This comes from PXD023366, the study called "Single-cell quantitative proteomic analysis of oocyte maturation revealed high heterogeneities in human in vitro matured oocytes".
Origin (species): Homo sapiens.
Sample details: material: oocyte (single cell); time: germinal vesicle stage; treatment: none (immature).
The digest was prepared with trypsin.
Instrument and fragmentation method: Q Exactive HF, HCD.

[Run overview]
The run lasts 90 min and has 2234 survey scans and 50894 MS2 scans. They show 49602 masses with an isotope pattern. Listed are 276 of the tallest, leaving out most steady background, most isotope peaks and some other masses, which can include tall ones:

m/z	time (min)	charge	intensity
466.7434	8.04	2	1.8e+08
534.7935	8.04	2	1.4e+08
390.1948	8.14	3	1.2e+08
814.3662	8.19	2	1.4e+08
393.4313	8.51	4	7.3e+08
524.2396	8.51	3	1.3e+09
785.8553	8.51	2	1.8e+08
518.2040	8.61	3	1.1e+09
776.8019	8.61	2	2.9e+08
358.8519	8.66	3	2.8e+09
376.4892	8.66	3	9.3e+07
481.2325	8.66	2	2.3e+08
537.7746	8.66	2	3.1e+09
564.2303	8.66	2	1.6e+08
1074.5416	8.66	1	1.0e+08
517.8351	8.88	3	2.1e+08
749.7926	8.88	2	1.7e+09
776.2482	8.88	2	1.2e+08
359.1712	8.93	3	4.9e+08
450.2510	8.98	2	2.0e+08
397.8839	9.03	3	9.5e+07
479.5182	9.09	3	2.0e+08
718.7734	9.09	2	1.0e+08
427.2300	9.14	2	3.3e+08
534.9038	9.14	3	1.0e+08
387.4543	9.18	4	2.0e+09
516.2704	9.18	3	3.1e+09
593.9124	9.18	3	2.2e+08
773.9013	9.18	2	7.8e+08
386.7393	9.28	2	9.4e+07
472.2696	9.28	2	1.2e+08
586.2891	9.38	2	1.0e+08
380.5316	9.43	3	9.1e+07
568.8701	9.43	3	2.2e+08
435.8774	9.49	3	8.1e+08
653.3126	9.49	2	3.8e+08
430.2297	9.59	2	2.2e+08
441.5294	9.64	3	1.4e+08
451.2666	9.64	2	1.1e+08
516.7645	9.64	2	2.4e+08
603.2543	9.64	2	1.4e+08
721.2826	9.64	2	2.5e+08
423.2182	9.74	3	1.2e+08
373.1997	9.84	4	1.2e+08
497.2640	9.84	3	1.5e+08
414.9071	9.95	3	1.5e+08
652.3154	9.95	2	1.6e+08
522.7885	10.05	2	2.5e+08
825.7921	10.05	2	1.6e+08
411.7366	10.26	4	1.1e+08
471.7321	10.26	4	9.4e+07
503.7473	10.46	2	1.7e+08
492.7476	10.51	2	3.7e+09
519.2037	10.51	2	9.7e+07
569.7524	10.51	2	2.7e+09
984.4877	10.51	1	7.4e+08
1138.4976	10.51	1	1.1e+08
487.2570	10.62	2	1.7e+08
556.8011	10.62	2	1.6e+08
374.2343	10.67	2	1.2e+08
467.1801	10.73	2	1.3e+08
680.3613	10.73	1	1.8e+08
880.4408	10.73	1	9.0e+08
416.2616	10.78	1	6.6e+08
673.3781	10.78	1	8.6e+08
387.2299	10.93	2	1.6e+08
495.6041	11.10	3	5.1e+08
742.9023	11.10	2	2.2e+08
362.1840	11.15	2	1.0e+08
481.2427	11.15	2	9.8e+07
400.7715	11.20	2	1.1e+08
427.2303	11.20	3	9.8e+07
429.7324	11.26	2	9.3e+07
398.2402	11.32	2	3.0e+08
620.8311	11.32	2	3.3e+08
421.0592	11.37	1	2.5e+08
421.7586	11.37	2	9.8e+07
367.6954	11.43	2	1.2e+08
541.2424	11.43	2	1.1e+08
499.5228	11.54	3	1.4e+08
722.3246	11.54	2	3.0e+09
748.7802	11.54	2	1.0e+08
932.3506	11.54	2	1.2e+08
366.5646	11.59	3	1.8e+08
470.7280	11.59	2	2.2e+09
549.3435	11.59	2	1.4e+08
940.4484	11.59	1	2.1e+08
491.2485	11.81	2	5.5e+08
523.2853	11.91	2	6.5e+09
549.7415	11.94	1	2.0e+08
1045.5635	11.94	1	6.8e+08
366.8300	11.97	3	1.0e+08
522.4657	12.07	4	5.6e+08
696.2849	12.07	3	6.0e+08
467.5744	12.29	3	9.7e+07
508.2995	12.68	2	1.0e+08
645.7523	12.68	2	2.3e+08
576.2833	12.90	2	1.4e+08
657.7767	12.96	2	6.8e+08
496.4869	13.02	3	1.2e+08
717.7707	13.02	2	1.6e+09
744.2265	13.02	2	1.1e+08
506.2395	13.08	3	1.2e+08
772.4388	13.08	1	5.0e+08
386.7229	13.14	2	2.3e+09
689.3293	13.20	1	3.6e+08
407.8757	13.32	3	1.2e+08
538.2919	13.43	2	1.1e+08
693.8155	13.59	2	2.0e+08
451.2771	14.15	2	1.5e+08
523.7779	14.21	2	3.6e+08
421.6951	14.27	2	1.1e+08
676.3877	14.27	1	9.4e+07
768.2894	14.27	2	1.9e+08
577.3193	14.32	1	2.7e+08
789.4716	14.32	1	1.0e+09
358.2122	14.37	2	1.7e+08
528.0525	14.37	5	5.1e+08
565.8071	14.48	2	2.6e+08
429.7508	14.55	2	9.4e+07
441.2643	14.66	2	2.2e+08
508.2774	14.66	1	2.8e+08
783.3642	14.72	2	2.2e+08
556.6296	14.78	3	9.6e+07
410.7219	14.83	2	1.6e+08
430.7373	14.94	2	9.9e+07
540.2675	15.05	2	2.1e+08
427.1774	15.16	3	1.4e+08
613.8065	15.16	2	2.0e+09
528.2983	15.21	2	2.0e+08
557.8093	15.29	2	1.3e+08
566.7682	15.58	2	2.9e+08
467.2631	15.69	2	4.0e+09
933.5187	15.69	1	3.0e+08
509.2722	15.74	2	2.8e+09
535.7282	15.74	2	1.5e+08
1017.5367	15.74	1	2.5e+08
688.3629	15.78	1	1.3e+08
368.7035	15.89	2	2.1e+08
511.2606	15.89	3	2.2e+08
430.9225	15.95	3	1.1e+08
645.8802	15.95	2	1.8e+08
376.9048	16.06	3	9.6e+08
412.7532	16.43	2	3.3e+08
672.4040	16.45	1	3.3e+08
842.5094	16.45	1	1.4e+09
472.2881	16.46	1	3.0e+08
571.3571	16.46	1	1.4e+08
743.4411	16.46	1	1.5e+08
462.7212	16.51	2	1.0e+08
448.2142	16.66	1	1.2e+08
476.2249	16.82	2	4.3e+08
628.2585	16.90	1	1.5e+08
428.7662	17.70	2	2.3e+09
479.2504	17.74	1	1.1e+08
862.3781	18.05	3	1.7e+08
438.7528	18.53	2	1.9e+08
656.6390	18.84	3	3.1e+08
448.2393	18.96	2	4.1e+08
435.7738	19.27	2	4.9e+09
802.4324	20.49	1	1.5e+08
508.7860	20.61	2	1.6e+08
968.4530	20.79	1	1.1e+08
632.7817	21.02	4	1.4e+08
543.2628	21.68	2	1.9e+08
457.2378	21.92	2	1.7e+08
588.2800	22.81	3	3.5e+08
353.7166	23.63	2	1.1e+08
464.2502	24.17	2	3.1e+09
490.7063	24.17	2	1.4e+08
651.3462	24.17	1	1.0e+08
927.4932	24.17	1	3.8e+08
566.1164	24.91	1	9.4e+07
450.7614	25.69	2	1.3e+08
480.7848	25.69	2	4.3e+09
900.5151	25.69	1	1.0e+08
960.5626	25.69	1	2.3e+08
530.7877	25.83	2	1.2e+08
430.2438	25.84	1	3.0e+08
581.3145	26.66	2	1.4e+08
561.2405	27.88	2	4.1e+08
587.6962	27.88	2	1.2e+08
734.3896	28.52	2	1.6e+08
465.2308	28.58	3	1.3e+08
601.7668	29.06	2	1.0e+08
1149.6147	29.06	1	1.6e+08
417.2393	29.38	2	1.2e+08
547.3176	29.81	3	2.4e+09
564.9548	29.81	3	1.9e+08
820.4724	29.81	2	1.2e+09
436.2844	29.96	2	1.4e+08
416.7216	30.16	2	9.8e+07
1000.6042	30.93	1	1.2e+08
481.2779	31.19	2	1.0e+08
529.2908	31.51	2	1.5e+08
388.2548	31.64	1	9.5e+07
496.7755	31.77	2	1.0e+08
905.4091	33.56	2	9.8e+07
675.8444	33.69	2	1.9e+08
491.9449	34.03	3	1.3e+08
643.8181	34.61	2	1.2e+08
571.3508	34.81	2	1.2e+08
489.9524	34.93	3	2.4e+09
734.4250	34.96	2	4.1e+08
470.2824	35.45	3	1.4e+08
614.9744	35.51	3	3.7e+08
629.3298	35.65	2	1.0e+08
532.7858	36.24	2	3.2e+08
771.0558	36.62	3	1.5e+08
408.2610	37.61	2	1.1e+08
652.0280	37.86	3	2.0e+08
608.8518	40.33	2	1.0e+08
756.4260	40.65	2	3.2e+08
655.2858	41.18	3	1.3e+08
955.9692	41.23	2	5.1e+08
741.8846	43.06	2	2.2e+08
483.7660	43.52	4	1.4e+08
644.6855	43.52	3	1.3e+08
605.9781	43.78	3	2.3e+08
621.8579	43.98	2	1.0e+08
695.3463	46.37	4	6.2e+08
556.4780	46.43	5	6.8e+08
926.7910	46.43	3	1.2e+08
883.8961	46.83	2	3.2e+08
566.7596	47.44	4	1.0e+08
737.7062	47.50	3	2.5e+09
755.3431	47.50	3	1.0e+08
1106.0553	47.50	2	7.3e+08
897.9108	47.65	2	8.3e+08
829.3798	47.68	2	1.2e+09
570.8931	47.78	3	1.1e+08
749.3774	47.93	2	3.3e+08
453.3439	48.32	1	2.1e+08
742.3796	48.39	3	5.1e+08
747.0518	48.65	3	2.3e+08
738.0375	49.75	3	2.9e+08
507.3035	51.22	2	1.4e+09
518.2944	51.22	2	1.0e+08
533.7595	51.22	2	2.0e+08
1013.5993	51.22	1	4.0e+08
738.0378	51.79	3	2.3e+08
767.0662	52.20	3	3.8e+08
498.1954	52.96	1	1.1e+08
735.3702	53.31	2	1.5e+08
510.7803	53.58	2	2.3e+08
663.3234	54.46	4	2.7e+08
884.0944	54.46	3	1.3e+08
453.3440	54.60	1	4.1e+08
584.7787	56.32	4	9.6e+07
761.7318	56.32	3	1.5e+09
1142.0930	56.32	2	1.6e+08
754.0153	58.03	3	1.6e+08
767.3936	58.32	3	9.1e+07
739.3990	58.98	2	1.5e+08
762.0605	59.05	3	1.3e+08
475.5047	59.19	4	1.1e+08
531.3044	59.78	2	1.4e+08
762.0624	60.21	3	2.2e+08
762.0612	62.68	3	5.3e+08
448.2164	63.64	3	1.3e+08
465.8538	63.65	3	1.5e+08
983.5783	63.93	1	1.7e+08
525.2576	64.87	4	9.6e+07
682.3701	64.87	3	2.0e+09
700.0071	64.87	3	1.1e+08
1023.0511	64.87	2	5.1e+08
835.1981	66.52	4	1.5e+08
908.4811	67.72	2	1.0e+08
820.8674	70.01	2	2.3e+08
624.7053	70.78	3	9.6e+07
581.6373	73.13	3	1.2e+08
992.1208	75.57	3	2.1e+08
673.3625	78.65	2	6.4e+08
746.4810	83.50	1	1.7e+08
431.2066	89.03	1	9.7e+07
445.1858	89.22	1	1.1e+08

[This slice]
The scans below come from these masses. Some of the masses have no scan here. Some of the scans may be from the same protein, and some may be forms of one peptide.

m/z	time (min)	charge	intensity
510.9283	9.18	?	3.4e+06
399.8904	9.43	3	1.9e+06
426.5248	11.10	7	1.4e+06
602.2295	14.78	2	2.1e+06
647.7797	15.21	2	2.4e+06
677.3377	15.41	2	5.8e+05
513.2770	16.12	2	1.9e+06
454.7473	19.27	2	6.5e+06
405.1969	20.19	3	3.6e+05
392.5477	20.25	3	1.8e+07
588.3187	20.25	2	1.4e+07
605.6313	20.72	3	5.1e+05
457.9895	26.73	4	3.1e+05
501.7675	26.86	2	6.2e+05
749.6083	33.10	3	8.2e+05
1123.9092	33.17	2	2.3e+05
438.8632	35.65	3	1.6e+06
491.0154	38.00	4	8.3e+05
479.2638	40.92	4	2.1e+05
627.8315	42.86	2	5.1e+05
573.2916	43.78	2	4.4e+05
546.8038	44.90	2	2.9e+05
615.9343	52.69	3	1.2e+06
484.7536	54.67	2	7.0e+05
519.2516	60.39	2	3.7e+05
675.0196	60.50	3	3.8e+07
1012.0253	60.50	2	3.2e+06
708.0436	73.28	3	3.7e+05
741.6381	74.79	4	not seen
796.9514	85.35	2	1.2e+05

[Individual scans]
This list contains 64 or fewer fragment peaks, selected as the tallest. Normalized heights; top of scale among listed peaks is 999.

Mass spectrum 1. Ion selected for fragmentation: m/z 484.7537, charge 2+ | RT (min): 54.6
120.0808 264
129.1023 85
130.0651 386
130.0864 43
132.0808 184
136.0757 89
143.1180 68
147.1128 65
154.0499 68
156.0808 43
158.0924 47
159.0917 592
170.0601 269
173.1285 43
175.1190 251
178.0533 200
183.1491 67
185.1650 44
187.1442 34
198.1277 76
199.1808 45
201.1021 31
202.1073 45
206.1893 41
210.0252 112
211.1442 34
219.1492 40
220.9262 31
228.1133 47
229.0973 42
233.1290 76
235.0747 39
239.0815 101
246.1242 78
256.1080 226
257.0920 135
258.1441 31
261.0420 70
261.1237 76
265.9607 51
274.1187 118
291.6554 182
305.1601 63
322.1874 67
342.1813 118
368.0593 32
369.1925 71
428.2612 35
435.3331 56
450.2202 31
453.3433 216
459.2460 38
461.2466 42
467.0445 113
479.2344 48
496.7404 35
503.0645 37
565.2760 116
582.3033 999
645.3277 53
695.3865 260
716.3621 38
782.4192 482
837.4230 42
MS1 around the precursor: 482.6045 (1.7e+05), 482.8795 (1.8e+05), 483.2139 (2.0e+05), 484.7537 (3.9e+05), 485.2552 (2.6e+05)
ID: WSLPYFR - 0.99
Protein: Bifunctional peptidase and (3S)-lysyl hydroxylase JMJD7 (JMJD7, P0C870) (or a close relative)
Marked peaks: 120.08 (F immonium) | 136.08 (Y immonium) | 158.09 (y1-NH3+) | 159.09 (W immonium) | 175.12 (y1+) | 183.15 (internal LP-CO) | 211.14 (internal LP) | 233.13 (internal PY-CO) | 246.12 (a2+) | 256.11 (b2-H2O+) | 261.12 (internal PY) | 274.12 (b2+) | 291.66 (y4++) | 305.16 (y2-NH3+) | 322.19 (y2+) | 369.19 (b3-H2O+) | 565.28 (y4-NH3+) | 582.30 (y4+) | 695.39 (y5+) | 782.42 (y6+)

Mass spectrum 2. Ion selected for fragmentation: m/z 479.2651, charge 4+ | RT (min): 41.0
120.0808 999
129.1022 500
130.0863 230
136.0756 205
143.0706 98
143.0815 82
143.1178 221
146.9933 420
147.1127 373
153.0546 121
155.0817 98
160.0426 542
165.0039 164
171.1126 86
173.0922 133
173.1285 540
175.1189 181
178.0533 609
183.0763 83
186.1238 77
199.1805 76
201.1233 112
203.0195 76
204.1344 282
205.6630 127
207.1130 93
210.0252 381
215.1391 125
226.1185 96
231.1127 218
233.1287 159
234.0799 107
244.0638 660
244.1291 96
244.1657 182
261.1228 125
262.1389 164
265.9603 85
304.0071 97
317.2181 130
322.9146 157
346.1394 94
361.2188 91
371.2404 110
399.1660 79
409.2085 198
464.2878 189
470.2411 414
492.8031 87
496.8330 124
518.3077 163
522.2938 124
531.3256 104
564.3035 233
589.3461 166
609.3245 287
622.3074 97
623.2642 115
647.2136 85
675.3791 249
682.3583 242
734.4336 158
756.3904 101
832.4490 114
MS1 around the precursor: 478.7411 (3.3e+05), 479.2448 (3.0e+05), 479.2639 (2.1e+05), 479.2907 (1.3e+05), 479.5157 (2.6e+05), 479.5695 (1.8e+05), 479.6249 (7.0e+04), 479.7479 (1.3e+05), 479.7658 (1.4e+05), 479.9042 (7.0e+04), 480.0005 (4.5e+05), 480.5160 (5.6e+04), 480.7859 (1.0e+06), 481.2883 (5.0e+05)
ID: AVPYLDKPPTPLHFYR - 0.30; alternatively AVNFAM(ox)HELQLIRVEK - 0.05
The fragments do not clearly separate these candidates.
Protein: Bifunctional peptidase and (3S)-lysyl hydroxylase JMJD7 (JMJD7, P0C870) (or a close relative), if the peptide is right
Marked peaks, taking the likeliest candidate: 120.08 (F immonium) | 136.08 (Y immonium) | 143.12 (a2+) | 171.11 (b2+) | 175.12 (y1+) | 564.30 (y9++) | 622.31 (y4+) | 832.45 (y6+)

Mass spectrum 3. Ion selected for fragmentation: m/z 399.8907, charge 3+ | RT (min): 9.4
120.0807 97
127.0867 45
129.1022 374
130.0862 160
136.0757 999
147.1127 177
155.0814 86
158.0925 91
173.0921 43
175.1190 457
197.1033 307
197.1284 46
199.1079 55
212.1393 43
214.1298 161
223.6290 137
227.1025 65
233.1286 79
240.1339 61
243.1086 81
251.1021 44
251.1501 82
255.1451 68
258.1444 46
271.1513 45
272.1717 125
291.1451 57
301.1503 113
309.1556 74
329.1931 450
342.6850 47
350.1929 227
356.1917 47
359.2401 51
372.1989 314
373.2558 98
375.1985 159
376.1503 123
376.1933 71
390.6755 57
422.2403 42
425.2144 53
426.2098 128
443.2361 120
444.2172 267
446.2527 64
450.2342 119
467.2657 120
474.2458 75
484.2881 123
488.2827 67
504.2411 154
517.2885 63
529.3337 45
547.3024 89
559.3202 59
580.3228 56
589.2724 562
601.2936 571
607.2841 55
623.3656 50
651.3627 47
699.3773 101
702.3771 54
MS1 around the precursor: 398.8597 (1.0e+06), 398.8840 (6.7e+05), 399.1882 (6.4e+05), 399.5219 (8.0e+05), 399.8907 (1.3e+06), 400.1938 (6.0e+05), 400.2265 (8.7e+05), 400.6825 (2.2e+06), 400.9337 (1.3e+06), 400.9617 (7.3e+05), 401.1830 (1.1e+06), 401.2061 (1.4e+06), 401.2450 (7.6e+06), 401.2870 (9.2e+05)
ID: KINQLPEAER - 0.99
Protein: Transmembrane protein 126A (TMEM126A, Q9H061)
Marked peaks: 158.09 (y1-NH3+) | 175.12 (y1+) | 301.15 (y5++) | 375.20 (y3+) | 467.27 (b4-NH3+) | 484.29 (b4+) | 504.24 (y4+) | 601.29 (y5+)
Probable second peptide in the scan: GRPYDYNGPR, 3+, precursor 398.86. Ions: 214.13 (b2+) | 272.17 (y2+) | 329.19 (y3+) | 443.24 (y4+) | 474.25 (b4+) | 589.27 (b5+)

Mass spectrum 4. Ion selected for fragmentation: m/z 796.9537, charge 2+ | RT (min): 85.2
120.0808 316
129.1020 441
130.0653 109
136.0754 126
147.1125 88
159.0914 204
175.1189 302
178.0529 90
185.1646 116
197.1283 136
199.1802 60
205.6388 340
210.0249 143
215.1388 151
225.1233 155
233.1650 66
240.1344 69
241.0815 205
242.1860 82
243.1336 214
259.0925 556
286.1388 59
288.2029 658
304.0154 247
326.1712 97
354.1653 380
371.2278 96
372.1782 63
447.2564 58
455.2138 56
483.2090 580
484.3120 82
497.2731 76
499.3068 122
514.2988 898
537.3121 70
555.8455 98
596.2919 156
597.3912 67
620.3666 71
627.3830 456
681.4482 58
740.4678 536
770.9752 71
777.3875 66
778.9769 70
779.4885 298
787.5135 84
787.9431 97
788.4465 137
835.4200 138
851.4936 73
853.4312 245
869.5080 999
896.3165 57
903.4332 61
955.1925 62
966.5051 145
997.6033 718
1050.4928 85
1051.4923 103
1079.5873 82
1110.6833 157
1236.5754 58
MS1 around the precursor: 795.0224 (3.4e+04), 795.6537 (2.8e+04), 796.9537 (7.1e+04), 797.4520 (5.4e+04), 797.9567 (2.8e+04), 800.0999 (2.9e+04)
ID: EIE(-h2o)ELKELLPEIR - 0.50; alternatively EIEE(-h2o)LKELLPEIR - 0.40
Too few site-determining ions to place the modification firmly.
Protein: Nuclear autoantigenic sperm protein (NASP, P49321)
Marked peaks, taking the likeliest candidate: 175.12 (y1+) | 215.14 (a2+) | 225.12 (b2-H2O+) | 241.08 (internal E(-h2o)E) | 242.19 (internal LK) | 243.13 (b2+) | 288.20 (y2+) | 326.17 (a3+) | 354.17 (b3+) | 371.23 (internal ELK) | 455.21 (a4+) | 483.21 (b4+) | 484.31 (internal LKEL) | 497.27 (y4-NH3+) | 499.31 (y8++) | 514.30 (y4+) | 555.85 (y9++) | 596.29 (b5+) | 620.37 (y10++) | 627.38 (y5+) | 740.47 (y6+) | 787.94 (precursor-H2O++) | 788.45 (precursor-H2O++ 13C) | 835.42 (b7-H2O+) | 851.49 (y7-H2O+) | 853.43 (b7+) | 869.51 (y7+) | 966.51 (b8+) | 997.60 (y8+) | 1079.59 (b9+) | 1110.68 (y9+)

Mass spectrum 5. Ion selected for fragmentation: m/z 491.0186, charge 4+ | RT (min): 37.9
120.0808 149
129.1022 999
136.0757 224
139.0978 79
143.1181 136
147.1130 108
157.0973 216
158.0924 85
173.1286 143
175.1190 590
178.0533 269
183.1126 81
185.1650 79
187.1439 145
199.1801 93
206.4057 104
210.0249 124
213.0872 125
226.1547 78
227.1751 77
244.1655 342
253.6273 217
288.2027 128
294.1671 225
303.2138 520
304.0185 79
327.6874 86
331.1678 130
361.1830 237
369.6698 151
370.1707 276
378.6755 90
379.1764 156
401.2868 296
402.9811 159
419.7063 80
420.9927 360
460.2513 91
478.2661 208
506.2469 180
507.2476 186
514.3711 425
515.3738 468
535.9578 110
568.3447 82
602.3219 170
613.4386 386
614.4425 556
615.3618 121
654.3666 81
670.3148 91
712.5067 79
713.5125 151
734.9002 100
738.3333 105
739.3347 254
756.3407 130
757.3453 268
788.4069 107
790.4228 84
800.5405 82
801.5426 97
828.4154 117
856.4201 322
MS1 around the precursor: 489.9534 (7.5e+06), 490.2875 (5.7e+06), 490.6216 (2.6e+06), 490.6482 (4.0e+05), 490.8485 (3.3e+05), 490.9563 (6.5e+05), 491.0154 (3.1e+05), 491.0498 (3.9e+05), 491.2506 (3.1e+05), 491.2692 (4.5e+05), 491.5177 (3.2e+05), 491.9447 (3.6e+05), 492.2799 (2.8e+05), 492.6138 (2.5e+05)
ID: GVAGAHGLLCLLSDHVDKR - 0.70
Protein: Glyoxylate reductase/hydroxypyruvate reductase (GRHPR, Q9UBQ7), if the peptide is right
Marked peaks: 129.10 (a2+) | 157.10 (b2+) | 158.09 (y1-NH3+) | 175.12 (y1+) | 303.21 (y2+) | 327.69 (y5++) | 535.96 (y14+++) | 602.32 (y17+++) | 654.37 (y5+) | 734.90 (y13++) | 856.42 (y7+)

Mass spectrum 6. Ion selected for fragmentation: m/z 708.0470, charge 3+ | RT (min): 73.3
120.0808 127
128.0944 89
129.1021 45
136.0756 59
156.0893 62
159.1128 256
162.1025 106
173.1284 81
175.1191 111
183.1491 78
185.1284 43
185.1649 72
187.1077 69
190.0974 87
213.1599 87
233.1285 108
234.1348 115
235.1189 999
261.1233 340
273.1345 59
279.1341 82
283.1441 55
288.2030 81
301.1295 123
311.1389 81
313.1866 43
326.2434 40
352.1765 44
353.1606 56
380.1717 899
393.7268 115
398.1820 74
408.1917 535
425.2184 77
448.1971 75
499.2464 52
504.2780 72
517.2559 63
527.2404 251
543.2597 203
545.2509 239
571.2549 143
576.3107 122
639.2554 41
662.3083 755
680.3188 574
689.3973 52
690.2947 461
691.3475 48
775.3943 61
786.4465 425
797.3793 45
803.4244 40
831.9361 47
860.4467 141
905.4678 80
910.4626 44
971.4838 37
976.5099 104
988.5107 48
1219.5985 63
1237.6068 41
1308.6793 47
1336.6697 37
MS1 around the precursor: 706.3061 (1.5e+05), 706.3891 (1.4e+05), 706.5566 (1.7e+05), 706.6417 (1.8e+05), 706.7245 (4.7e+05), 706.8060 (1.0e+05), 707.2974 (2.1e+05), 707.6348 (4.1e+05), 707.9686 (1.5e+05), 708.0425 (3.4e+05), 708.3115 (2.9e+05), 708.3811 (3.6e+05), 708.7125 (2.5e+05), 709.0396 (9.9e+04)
ID: no reliable match

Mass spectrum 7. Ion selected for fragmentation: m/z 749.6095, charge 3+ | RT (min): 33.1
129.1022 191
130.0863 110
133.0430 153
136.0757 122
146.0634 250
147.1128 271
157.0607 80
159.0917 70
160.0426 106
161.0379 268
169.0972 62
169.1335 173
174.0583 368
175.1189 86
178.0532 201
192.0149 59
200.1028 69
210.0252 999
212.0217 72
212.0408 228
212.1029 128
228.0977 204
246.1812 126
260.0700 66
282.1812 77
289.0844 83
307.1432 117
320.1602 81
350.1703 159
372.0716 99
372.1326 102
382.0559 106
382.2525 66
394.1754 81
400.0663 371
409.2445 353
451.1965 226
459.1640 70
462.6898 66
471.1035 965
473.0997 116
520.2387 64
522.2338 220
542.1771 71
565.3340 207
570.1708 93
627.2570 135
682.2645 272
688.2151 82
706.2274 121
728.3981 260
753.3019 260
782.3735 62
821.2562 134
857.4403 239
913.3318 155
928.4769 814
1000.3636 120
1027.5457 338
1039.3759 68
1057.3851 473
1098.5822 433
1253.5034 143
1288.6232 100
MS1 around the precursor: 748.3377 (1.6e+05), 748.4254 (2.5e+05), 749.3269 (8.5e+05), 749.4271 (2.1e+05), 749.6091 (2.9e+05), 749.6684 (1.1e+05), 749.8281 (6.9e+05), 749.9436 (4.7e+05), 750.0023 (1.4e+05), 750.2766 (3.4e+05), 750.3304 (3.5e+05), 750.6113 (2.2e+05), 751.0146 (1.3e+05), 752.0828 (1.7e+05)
ID: (ac)-MDPNC(cam)SC(cam)SPVGSC(cam)AC(cam)AGSC(cam)K - 0.99
Protein: Metallothionein-1X (MT1X, P80297)
Marked peaks: 129.10 (y1-H2O+) | 130.09 (y1-NH3+) | 133.04 (C(cam) immonium) | 146.06 (a1+) | 147.11 (y1+) | 174.06 (b1+) | 289.08 (b2+) | 307.14 (y2+) | 372.13 (internal PNC(cam)) | 394.18 (y3+) | 451.20 (y4+) | 459.16 (internal PNC(cam)S) | 522.23 (y5+) | 627.26 (y12++) | 682.26 (y6+) | 706.23 (internal PNC(cam)SC(cam)S) | 753.30 (y7+) | 913.33 (y8+) | 1000.36 (y9+) | 1039.38 (y10-H2O+) | 1057.39 (y10+) | 1253.50 (y12+)

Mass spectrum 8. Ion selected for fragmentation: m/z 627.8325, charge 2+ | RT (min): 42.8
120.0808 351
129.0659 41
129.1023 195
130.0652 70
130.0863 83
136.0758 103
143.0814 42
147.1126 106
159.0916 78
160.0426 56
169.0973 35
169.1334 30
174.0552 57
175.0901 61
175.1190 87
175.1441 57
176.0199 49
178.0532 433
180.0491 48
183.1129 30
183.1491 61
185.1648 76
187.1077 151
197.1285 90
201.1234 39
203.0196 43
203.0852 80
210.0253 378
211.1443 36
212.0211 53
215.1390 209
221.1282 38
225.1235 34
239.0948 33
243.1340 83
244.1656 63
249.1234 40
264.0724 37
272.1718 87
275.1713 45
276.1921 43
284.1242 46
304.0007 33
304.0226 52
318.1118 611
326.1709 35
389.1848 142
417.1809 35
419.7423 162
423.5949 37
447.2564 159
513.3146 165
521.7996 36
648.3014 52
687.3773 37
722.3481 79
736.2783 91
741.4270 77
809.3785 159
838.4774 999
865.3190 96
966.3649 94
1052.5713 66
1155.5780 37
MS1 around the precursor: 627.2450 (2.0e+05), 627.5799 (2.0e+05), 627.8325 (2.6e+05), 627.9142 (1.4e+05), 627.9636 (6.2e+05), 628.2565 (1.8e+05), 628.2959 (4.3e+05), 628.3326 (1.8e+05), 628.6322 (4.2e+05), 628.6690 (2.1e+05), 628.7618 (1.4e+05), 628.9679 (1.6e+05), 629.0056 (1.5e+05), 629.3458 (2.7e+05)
ID: VCDVPLDQLPR - 0.99
Protein: Bisphosphoglycerate mutase (BPGM, P07738)
Marked peaks: 175.09 (a2+) | 175.12 (y1+) | 203.09 (b2+) | 272.17 (y2+) | 318.11 (b3+) | 326.17 (internal PLD) | 389.18 (a4+) | 417.18 (b4+) | 419.74 (y7++) | 513.31 (y4+) | 741.43 (y6+) | 838.48 (y7+) | 1052.57 (y9+) | 1155.58 (y10+)

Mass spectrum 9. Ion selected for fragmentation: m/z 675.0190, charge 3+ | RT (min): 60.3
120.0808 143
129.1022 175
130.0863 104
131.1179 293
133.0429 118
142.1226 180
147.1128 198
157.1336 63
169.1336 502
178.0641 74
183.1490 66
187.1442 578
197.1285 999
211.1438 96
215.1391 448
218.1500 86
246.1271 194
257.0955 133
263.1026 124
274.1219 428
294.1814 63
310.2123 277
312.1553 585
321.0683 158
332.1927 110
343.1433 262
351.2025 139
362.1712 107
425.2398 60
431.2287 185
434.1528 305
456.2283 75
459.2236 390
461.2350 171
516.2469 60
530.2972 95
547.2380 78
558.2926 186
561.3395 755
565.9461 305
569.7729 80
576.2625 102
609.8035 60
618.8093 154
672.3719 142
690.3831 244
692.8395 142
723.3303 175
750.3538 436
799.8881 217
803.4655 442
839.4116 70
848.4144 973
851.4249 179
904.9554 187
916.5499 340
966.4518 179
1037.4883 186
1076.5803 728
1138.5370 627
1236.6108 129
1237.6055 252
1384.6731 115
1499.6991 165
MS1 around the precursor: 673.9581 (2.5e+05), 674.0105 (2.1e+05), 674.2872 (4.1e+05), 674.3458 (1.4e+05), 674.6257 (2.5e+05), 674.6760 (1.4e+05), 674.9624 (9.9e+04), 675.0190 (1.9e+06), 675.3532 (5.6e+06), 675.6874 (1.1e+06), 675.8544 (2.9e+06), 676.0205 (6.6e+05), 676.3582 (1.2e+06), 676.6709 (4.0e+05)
ID: ITLPVDFVTADKFDENAK - 0.99
Protein: Phosphoglycerate kinase 1 (PGK1, P00558)
Marked peaks: 120.08 (F immonium) | 129.10 (y1-H2O+) | 130.09 (y1-NH3+) | 147.11 (y1+) | 183.15 (internal LP-CO) | 187.14 (a2+) | 197.13 (b2-H2O+) | 211.14 (internal LP) | 215.14 (b2+) | 218.15 (y2+) | 263.10 (internal DF) | 310.21 (b3-H2O+) | 312.16 (internal PVD) | 332.19 (y3+) | 362.17 (y6++) | 425.24 (internal LPVD) | 459.22 (internal PVDF) | 461.24 (y4+) | 558.29 (internal PVDFV) | 565.95 (y15+++) | 569.77 (y10++) | 576.26 (y5+) | 692.84 (y12++) | 723.33 (y6+) | 750.35 (y13++) | 799.89 (y14++) | 839.41 (y15-H2O++) | 848.41 (y15++) | 851.42 (y7+) | 904.96 (y16++) | 966.45 (y8+) | 1037.49 (y9+) | 1138.54 (y10+) | 1237.61 (y11+) | 1384.67 (y12+) | 1499.70 (y13+)
Probable second peptide in the scan: IC(cam)C(cam)LLEPLGFK, 2+, precursor 675.35. Ions: 274.12 (b2+) | 294.18 (y2+) | 351.20 (y3+) | 434.15 (b3+) | 547.24 (b4+) | 561.34 (y5+) | 690.38 (y6+) | 803.47 (y7+) | 916.55 (y8+) | 1076.58 (y9+) | 1236.61 (y10+)

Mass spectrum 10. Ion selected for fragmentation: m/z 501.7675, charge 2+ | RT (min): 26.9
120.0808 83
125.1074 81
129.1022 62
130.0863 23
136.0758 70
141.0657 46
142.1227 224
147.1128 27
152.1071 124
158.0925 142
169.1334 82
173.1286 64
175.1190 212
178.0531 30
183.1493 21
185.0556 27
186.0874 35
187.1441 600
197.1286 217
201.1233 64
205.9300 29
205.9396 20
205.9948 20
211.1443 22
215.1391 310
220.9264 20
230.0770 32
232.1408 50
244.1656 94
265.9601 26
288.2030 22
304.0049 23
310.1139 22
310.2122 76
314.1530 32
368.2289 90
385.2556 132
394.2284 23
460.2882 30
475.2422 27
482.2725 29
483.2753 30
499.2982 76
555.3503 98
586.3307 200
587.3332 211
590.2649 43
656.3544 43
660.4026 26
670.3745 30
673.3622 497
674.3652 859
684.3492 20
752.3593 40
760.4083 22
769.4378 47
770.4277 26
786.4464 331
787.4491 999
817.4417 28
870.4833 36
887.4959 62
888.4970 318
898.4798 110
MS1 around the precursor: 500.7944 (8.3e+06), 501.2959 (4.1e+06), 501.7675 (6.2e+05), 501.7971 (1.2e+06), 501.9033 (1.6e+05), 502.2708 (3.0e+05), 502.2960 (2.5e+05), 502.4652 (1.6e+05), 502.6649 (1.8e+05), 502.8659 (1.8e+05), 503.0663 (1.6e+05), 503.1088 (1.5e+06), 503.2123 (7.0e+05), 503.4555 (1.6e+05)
ID: NAFDPTLPK - 0.85
Protein: Oxaloacetate tautomerase FAHD2A, mitochondrial (FAHD2A, Q96GK7) (or a close relative)
Marked peaks: 120.08 (F immonium) | 129.10 (y1-H2O+) | 130.09 (y1-NH3+) | 147.11 (y1+) | 158.09 (a2+) | 186.09 (b2+) | 244.17 (y2+) | 555.35 (y5+) | 670.37 (y6+) | 817.44 (y7+)

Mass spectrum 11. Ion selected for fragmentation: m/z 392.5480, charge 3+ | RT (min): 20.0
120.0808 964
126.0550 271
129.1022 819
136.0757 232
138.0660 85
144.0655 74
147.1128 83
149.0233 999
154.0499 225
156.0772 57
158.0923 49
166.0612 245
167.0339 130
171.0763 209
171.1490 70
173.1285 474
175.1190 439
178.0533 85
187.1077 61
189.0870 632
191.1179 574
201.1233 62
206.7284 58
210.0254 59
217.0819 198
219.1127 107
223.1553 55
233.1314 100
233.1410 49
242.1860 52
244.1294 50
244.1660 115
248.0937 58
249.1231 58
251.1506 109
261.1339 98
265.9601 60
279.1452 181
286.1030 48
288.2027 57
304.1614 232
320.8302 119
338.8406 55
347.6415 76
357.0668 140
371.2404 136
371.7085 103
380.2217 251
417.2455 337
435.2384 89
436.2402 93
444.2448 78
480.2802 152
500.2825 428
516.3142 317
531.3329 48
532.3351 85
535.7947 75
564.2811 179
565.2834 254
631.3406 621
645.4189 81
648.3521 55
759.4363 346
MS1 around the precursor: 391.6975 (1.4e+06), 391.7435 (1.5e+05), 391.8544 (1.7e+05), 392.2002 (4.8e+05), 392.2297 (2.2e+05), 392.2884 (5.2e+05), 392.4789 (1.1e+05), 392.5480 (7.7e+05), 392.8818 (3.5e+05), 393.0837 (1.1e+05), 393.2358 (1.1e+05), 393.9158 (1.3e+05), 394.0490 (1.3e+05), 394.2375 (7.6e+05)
ID: SESLKDVLER - 0.99
Protein: Bisphosphoglycerate mutase (BPGM, P07738)
Marked peaks: 158.09 (y1-NH3+) | 175.12 (y1+) | 189.09 (a2+) | 217.08 (b2+) | 286.10 (b3-H2O+) | 304.16 (y2+) | 371.71 (y6-NH3++) | 380.22 (y6++) | 417.25 (y3+) | 444.24 (internal SLKD) | 480.28 (y8++) | 516.31 (y4+) | 535.79 (y9-H2O++) | 631.34 (y5+) | 759.44 (y6+)

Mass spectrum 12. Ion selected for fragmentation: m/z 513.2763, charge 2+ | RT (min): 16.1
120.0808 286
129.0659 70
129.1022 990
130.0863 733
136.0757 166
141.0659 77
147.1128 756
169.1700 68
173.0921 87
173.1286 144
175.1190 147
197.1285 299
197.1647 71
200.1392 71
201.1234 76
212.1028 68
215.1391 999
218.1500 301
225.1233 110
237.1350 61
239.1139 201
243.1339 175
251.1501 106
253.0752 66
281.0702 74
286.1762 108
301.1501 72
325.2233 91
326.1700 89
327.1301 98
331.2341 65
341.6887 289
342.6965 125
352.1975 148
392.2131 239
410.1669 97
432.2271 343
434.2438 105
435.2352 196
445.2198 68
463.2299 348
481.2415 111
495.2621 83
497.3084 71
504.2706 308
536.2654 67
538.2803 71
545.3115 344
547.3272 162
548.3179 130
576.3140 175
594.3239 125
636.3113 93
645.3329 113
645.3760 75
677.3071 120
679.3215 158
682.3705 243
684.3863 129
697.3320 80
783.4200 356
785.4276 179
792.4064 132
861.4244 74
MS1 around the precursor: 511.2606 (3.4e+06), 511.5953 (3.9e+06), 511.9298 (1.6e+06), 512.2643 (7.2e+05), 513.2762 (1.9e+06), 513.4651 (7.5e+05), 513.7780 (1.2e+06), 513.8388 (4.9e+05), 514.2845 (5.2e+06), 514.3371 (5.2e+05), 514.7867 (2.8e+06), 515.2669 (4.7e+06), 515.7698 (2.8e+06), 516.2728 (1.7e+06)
ID: KAHNEDLAK - 0.45; alternatively KSDFIPYR - 0.10
The fragments do not clearly separate these candidates.
Protein: Zinc finger and BTB domain-containing protein 3 (ZBTB3, Q9H5J0), if the peptide is right
Marked peaks, taking the likeliest candidate: 129.10 (y1-H2O+) | 130.09 (y1-NH3+) | 147.11 (y1+) | 200.14 (b2+) | 201.12 (y2-NH3+) | 218.15 (y2+) | 331.23 (y3+) | 504.27 (precursor-H2O++) | 677.31 (b6-H2O+) | 861.42 (b8-H2O+)

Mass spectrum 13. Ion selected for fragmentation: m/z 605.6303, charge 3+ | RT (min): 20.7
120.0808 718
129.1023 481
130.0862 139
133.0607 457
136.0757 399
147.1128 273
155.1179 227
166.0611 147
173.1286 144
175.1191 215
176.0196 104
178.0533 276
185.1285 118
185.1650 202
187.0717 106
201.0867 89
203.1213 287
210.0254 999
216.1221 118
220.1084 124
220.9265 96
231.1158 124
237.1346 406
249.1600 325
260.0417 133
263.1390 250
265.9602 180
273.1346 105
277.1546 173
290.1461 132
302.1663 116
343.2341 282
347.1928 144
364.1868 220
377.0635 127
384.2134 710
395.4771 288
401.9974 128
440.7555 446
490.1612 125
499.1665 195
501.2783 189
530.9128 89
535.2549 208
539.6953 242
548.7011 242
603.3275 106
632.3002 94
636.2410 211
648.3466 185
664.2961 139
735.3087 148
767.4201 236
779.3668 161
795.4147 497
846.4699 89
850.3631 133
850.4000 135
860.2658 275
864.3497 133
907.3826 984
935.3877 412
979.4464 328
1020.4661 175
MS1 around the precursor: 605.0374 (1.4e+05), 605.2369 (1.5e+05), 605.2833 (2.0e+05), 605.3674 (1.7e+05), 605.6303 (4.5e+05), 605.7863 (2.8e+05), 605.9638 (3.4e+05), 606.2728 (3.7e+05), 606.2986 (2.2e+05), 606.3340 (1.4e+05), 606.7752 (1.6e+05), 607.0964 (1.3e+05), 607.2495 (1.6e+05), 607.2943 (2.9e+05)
ID: RKTDFFIGGEEGMAEK - 0.99
Protein: Nuclear migration protein nudC (NUDC, Q9Y266)
Marked peaks: 120.08 (F immonium) | 129.10 (y1-H2O+) | 130.09 (y1-NH3+) | 147.11 (y1+) | 347.19 (y3+) | 501.28 (b4+) | 535.25 (y5+) | 632.30 (b11-NH3++) | 648.35 (b5+) | 664.30 (y6+) | 767.42 (a6+) | 795.41 (b6+) | 850.36 (y8+) | 907.38 (y9+) | 1020.47 (y10+)

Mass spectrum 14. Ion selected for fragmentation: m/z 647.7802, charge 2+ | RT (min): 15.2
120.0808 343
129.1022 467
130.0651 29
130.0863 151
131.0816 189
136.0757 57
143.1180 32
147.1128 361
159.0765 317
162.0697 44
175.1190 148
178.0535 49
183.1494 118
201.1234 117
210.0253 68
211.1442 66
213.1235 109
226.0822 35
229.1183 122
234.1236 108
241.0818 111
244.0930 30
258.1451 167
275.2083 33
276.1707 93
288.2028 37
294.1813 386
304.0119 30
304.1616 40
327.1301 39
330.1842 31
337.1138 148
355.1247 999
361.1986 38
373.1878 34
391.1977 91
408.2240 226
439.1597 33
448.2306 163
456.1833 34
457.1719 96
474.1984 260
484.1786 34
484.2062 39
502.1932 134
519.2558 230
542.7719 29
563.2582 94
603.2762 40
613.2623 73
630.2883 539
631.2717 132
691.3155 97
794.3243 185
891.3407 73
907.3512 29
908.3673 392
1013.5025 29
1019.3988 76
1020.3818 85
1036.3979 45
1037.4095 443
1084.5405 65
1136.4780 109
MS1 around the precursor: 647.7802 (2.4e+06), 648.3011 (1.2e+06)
ID: SAVENCQDSWR - 0.99
Protein: 6-phosphogluconate dehydrogenase, decarboxylating (PGD, P52209)
Marked peaks: 131.08 (a2+) | 159.08 (b2+) | 175.12 (y1+) | 258.15 (b3+) | 361.20 (y2+) | 448.23 (y3+) | 484.21 (b5-NH3+) | 563.26 (y4+) | 691.32 (y5+) | 794.32 (y6+) | 891.34 (y7-NH3+) | 908.37 (y7+) | 1019.40 (y8-H2O+) | 1020.38 (y8-NH3+) | 1037.41 (y8+) | 1136.48 (y9+)

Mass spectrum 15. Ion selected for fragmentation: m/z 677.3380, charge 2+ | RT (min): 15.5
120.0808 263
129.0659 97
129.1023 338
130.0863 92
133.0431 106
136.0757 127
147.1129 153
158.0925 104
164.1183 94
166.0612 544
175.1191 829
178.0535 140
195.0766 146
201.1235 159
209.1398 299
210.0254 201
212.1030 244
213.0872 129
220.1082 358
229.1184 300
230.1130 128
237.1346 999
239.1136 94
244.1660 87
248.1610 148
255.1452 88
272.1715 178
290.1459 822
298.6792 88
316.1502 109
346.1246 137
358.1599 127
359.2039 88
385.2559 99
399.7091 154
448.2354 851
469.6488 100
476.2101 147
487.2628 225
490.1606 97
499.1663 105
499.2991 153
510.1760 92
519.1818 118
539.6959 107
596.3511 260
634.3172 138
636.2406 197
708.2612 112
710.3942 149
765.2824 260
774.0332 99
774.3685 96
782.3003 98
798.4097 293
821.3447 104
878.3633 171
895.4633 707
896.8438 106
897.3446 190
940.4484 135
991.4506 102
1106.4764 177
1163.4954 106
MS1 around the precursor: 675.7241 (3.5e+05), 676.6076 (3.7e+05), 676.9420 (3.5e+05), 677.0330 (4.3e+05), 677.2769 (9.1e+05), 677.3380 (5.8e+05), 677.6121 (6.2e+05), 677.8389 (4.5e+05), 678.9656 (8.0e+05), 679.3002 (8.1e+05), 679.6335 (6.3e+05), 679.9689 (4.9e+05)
ID: IDETPPVDQPSR - 0.98
Protein: Serine/threonine-protein phosphatase 2A activator (PTPA, Q15257)
Marked peaks: 158.09 (y1-NH3+) | 175.12 (y1+) | 201.12 (a2+) | 229.12 (b2+) | 346.12 (internal DET) | 358.16 (b3+) | 359.20 (y3+) | 399.71 (y7++) | 448.24 (y8++) | 487.26 (y4+) | 634.32 (internal PPVDQP) | 798.41 (y7+) | 895.46 (y8+)

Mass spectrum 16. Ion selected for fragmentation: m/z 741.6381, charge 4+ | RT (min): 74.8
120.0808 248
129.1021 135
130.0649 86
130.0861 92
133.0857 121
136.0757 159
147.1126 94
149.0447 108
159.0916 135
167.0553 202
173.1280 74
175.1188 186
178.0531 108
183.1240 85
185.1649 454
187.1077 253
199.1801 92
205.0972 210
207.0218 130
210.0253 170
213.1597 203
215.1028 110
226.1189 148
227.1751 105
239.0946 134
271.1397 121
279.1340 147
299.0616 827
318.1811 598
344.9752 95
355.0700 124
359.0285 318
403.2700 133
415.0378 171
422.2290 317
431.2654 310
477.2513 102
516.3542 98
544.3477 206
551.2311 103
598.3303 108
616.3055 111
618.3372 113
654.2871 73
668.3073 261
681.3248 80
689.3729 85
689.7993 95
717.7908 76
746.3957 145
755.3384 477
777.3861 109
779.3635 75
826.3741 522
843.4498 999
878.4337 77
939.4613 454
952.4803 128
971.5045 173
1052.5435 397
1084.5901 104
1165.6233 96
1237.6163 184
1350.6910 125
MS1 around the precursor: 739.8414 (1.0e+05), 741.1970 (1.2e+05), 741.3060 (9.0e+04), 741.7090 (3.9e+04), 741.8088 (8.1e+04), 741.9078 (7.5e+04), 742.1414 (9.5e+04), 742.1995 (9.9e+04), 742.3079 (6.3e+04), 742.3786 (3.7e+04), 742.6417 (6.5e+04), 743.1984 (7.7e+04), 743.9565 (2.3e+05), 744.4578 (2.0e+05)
ID: DVNLRPEQLGDIC(cam)VGNVLQPGAGAIMAR - 0.90
Protein: 3-ketoacyl-CoA thiolase, peroxisomal (ACAA1, P09110)
Marked peaks: 175.12 (y1+) | 187.11 (a2+) | 215.10 (b2+) | 226.12 (internal PGA) | 271.14 (internal VGN) | 422.23 (y9++) | 598.33 (b5+) | 618.34 (y6+) | 689.37 (y7+) | 746.40 (y8+) | 843.45 (y9+) | 952.48 (b8+) | 971.50 (y10+) | 1084.59 (y11+) | 1237.62 (b11+) | 1350.69 (b12+)

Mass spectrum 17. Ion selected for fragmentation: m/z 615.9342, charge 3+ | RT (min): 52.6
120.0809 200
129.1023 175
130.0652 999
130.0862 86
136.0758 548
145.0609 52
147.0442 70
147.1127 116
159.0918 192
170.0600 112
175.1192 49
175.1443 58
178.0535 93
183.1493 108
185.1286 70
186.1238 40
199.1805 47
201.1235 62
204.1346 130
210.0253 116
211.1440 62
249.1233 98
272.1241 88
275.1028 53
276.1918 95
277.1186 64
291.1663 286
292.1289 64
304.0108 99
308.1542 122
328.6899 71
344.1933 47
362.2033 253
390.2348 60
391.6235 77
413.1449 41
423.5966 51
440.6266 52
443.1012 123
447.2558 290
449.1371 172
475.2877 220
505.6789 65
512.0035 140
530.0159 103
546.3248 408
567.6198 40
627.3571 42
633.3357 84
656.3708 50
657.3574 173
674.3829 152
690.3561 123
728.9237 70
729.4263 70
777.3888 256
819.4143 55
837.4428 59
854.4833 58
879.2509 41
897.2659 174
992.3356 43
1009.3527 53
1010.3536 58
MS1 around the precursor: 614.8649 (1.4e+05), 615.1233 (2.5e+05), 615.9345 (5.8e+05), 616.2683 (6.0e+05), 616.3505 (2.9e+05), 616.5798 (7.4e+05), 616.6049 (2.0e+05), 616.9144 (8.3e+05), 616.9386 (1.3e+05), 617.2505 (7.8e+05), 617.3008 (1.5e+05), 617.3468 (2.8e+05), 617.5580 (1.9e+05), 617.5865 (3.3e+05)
ID: GDVVNQDDLYQALASGK, carrying an iron(III) ion in place of three protons (+52.911 Da) at an undetermined site - 0.90
Protein: Glyoxylate reductase/hydroxypyruvate reductase (GRHPR, Q9UBQ7)
Marked peaks: 129.10 (y1-H2O+) | 130.09 (y1-NH3+) | 136.08 (Y immonium) | 145.06 (a2+) | 147.11 (y1+) | 186.12 (y2-H2O+) | 204.13 (y2+) | 272.12 (b3+) | 291.17 (y3+) | 328.69 (y7-H2O++) | 344.19 (y4-H2O+) | 362.20 (y4+) | 475.29 (y5+) | 546.32 (y6+) | 656.37 (y7-H2O+) | 657.36 (y7-NH3+) | 674.38 (y7+) | 837.44 (y8+) | 1009.35 (b9+) | 1010.35 (b9+ 13C)

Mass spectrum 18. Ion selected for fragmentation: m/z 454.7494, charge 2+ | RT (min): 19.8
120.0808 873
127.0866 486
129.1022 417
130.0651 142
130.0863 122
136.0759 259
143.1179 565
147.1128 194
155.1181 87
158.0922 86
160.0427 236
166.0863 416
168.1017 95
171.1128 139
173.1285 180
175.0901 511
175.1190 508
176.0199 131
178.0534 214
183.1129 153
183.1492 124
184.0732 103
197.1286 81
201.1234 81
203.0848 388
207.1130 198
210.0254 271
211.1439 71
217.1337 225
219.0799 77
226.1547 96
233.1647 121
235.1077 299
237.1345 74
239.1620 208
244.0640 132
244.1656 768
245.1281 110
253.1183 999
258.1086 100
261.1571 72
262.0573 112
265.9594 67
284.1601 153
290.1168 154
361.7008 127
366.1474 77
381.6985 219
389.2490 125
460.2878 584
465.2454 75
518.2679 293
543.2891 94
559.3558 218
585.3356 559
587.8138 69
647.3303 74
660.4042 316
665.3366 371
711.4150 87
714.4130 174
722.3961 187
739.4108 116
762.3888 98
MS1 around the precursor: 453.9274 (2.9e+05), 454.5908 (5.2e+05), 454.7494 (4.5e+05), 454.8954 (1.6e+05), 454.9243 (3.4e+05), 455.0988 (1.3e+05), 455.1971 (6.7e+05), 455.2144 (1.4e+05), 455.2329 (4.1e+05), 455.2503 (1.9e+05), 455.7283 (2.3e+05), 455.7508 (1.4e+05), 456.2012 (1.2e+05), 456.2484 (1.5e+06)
ID: unassigned

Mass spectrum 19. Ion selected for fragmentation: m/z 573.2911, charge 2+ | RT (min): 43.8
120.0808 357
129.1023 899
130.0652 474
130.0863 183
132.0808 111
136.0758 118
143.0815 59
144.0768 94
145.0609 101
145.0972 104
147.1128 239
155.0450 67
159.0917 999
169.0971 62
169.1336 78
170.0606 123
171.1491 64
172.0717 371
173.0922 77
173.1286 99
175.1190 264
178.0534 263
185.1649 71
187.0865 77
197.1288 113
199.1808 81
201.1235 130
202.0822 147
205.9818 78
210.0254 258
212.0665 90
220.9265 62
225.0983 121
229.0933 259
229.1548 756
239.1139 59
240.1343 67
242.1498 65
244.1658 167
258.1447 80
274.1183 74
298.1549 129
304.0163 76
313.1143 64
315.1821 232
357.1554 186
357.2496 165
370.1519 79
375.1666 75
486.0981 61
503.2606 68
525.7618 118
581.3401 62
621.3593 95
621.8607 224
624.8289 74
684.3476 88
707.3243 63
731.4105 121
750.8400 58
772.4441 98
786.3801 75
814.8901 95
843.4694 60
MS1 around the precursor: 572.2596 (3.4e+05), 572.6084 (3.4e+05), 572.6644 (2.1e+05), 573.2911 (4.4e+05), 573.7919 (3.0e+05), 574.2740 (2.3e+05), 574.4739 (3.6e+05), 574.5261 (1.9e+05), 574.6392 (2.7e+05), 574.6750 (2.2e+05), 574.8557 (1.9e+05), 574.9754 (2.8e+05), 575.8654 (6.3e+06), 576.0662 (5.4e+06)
ID: NGGWTSWKPL - 0.99
Protein: Glyoxylate reductase/hydroxypyruvate reductase (GRHPR, Q9UBQ7)
Marked peaks: 144.08 (a2+) | 155.05 (b2-NH3+) | 159.09 (W immonium) | 172.07 (b2+) | 212.07 (b3-NH3+) | 229.09 (b3+) | 229.15 (y2+) | 357.16 (internal WTS-H2O) | 357.25 (y3+) | 375.17 (internal WTS) | 503.26 (internal TSWK) | 731.41 (y6+)

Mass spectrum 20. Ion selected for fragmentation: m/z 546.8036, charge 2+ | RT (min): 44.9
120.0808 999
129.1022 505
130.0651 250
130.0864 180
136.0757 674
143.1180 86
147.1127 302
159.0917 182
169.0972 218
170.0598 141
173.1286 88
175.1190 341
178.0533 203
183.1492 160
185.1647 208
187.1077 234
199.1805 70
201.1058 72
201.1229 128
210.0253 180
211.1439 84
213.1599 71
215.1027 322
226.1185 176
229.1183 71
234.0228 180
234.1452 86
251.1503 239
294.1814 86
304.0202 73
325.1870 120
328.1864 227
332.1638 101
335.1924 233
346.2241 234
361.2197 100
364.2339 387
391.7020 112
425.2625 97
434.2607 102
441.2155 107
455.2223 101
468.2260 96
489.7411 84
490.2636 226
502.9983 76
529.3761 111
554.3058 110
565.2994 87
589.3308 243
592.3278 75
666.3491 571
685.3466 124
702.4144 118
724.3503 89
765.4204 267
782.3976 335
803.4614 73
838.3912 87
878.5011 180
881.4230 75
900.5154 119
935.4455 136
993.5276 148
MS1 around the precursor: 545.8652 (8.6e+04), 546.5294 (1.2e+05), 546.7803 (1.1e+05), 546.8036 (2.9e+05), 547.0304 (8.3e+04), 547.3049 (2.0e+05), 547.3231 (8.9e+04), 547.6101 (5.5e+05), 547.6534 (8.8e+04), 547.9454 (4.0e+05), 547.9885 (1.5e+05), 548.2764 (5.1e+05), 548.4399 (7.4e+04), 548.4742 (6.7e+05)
ID: VDLVTMVTSK - 0.99
Protein: Glutamine-dependent NAD(+) synthetase (NADSYN1, Q6IA69)
Marked peaks: 129.10 (y1-H2O+) | 130.09 (y1-NH3+) | 147.11 (y1+) | 187.11 (a2+) | 215.10 (b2+) | 234.15 (y2+) | 328.19 (b3+) | 332.16 (internal VTM) | 335.19 (y3+) | 434.26 (y4+) | 565.30 (y5+) | 666.35 (y6+) | 765.42 (y7+) | 878.50 (y8+) | 993.53 (y9+)
Probable second peptide in the scan: KVPQVSTPTLVEVSR, 3+, precursor 547.32. Ions: 175.12 (y1+) | 361.22 (y3+) | 490.26 (y4+) | 589.33 (y5+) | 702.41 (y6+) | 803.46 (y7+) | 900.52 (y8+)

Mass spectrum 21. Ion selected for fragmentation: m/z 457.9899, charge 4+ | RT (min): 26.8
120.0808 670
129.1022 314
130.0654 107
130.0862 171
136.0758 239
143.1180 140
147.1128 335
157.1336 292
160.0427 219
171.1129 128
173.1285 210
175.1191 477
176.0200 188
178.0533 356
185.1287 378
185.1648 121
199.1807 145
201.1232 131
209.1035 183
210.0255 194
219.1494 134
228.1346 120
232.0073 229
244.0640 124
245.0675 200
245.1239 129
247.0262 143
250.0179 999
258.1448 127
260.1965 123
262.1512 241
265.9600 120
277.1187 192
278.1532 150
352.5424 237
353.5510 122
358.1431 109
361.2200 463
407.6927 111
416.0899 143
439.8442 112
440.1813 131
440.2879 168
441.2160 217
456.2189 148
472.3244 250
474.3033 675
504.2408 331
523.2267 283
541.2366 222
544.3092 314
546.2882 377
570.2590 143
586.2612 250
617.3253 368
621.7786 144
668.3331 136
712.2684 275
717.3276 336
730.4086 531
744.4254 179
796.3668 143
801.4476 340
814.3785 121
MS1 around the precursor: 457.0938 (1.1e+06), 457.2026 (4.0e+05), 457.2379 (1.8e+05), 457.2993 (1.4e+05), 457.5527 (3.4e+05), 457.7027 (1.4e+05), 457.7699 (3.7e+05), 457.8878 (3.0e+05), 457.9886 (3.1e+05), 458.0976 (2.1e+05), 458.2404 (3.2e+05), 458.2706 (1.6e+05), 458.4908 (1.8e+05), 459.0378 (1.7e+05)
ID: AHHMHLSPMEAILVSR - 0.99
Protein: Isoform 2 of MAP7 domain-containing protein 2 (MAP7D2, Q96T17-2)
Marked peaks: 175.12 (y1+) | 209.10 (b2+) | 245.12 (y2-NH3+) | 262.15 (y2+) | 358.14 (internal PME) | 361.22 (y3+) | 407.69 (b7++) | 456.22 (b8++) | 474.30 (y4+) | 586.26 (b10++) | 621.78 (b11++) | 796.37 (b7-H2O+) | 814.38 (b7+)
Probable second peptide in the scan: LALLEEAR, 2+, precursor 457.77. Ions: 185.13 (b2+) | 504.24 (y4+) | 617.33 (y5+) | 730.41 (y6+) | 801.45 (y7+)

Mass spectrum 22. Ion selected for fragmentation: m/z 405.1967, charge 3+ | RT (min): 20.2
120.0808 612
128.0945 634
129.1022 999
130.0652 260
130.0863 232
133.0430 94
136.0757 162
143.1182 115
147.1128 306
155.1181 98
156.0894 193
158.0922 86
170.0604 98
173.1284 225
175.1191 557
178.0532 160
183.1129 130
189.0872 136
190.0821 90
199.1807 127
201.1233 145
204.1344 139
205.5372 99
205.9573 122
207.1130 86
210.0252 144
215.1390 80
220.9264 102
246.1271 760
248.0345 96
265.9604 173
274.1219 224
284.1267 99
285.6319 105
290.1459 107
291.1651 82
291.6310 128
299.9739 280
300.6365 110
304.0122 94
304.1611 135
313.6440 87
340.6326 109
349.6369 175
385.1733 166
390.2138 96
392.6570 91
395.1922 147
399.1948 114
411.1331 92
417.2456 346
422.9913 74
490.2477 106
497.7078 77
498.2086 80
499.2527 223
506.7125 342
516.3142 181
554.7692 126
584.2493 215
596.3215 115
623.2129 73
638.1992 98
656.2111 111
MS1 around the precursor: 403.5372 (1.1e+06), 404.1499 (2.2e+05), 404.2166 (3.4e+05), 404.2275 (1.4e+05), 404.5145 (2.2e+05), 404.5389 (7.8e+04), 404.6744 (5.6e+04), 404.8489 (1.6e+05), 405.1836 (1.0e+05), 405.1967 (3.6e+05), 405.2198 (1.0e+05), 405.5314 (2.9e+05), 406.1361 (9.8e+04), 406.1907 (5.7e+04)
Against scan 11, the neutral mass is about 37.95 Da heavier. The peaks in common include that scan's y1+, y2+, y3+ and y4+. Shifted by that mass, divided by the ion's charge: scan 11's y6++ to 399.19, y8++ to 499.25.
ID: SESLKDVLER + a calcium ion in place of two protons (+37.947 Da) (site open) - 0.90
Protein: Bisphosphoglycerate mutase (BPGM, P07738)
Marked peaks: 158.09 (y1-NH3+) | 175.12 (y1+) | 189.09 (a2+) | 304.16 (y2+) | 340.63 (b6-H2O++) | 349.64 (b6++) | 399.19 (y6++) | 417.25 (y3+) | 490.25 (y8-H2O++) | 499.25 (y8++) | 516.31 (y4+) | 554.77 (y9-H2O++)

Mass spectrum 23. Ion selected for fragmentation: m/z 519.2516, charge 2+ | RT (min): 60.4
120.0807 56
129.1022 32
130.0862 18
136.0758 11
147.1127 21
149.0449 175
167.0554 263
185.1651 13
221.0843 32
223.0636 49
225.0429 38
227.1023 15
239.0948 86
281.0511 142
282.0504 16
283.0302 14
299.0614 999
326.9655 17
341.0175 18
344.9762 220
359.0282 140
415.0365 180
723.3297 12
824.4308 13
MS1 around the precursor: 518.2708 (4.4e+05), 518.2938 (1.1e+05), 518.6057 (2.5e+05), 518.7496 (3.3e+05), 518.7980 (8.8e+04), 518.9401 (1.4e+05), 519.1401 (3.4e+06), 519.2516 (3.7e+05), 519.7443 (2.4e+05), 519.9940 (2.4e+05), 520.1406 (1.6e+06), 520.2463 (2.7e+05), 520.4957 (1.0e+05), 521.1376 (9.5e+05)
ID: ADKFDENAK - 0.70
Protein: Phosphoglycerate kinase 1 (PGK1, P00558), if the peptide is right
Marked peaks: 120.08 (F immonium) | 129.10 (y1-H2O+) | 130.09 (y1-NH3+) | 147.11 (y1+) | 723.33 (y6+)

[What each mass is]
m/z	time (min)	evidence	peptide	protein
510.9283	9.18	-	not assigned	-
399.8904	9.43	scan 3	KINQLPEAER	TMEM126A
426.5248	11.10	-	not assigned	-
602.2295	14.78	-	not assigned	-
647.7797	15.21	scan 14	SAVENCQDSWR	PGD
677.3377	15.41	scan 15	IDETPPVDQPSR	PTPA
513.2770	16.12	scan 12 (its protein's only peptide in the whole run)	KAHNEDLAK (only a guess)	ZBTB3, if the peptide is right (rests on one peptide)
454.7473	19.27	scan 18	not assigned	-
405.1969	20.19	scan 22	SESLKDVLER with a calcium ion in place of two protons (+37.947 Da) (unlocalised)	BPGM
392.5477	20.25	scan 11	SESLKDVLER	BPGM
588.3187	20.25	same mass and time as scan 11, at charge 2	SESLKDVLER	BPGM
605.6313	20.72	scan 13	RKTDFFIGGEEGMAEK	NUDC
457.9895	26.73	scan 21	AHHMHLSPMEAILVSR	MAP7D2
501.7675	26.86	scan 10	NAFDPTLPK	FAHD2A (or a close relative)
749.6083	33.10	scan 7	(ac)-MDPNC(cam)SC(cam)SPVGSC(cam)AC(cam)AGSC(cam)K	MT1X
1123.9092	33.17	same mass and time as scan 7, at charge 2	(ac)-MDPNC(cam)SC(cam)SPVGSC(cam)AC(cam)AGSC(cam)K	MT1X
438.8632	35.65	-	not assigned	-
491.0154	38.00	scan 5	GVAGAHGLLCLLSDHVDKR (uncertain)	GRHPR, if the peptide is right
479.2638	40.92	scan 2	AVPYLDKPPTPLHFYR (only a guess)	JMJD7 (or a close relative), if the peptide is right
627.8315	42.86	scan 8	VCDVPLDQLPR	BPGM
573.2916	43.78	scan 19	NGGWTSWKPL	GRHPR
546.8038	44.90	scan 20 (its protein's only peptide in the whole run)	VDLVTMVTSK	NADSYN1 (rests on one peptide)
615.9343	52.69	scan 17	GDVVNQDDLYQALASGK with an iron(III) ion in place of three protons (+52.911 Da) (unlocalised)	GRHPR
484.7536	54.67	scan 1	WSLPYFR	JMJD7 (or a close relative)
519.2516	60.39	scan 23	ADKFDENAK (uncertain)	PGK1, if the peptide is right
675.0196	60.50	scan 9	ITLPVDFVTADKFDENAK	PGK1
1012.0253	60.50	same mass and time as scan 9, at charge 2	ITLPVDFVTADKFDENAK	PGK1
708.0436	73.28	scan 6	not assigned	-
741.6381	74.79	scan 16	DVNLRPEQLGDIC(cam)VGNVLQPGAGAIMAR	ACAA1
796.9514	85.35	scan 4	EIE(-h2o)ELKELLPEIR (site uncertain)	NASP

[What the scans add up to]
- Scans 8, 11 and 22: 2 peptides of Bisphosphoglycerate mutase (BPGM, P07738). These scans cover residues 144-164 of its 259 residues.
- Scans 17 and 19: 2 peptides of Glyoxylate reductase/hydroxypyruvate reductase (GRHPR, Q9UBQ7). These scans cover residues 135-144 and 246-262 of its 328 residues. Scan 5 may belong here too.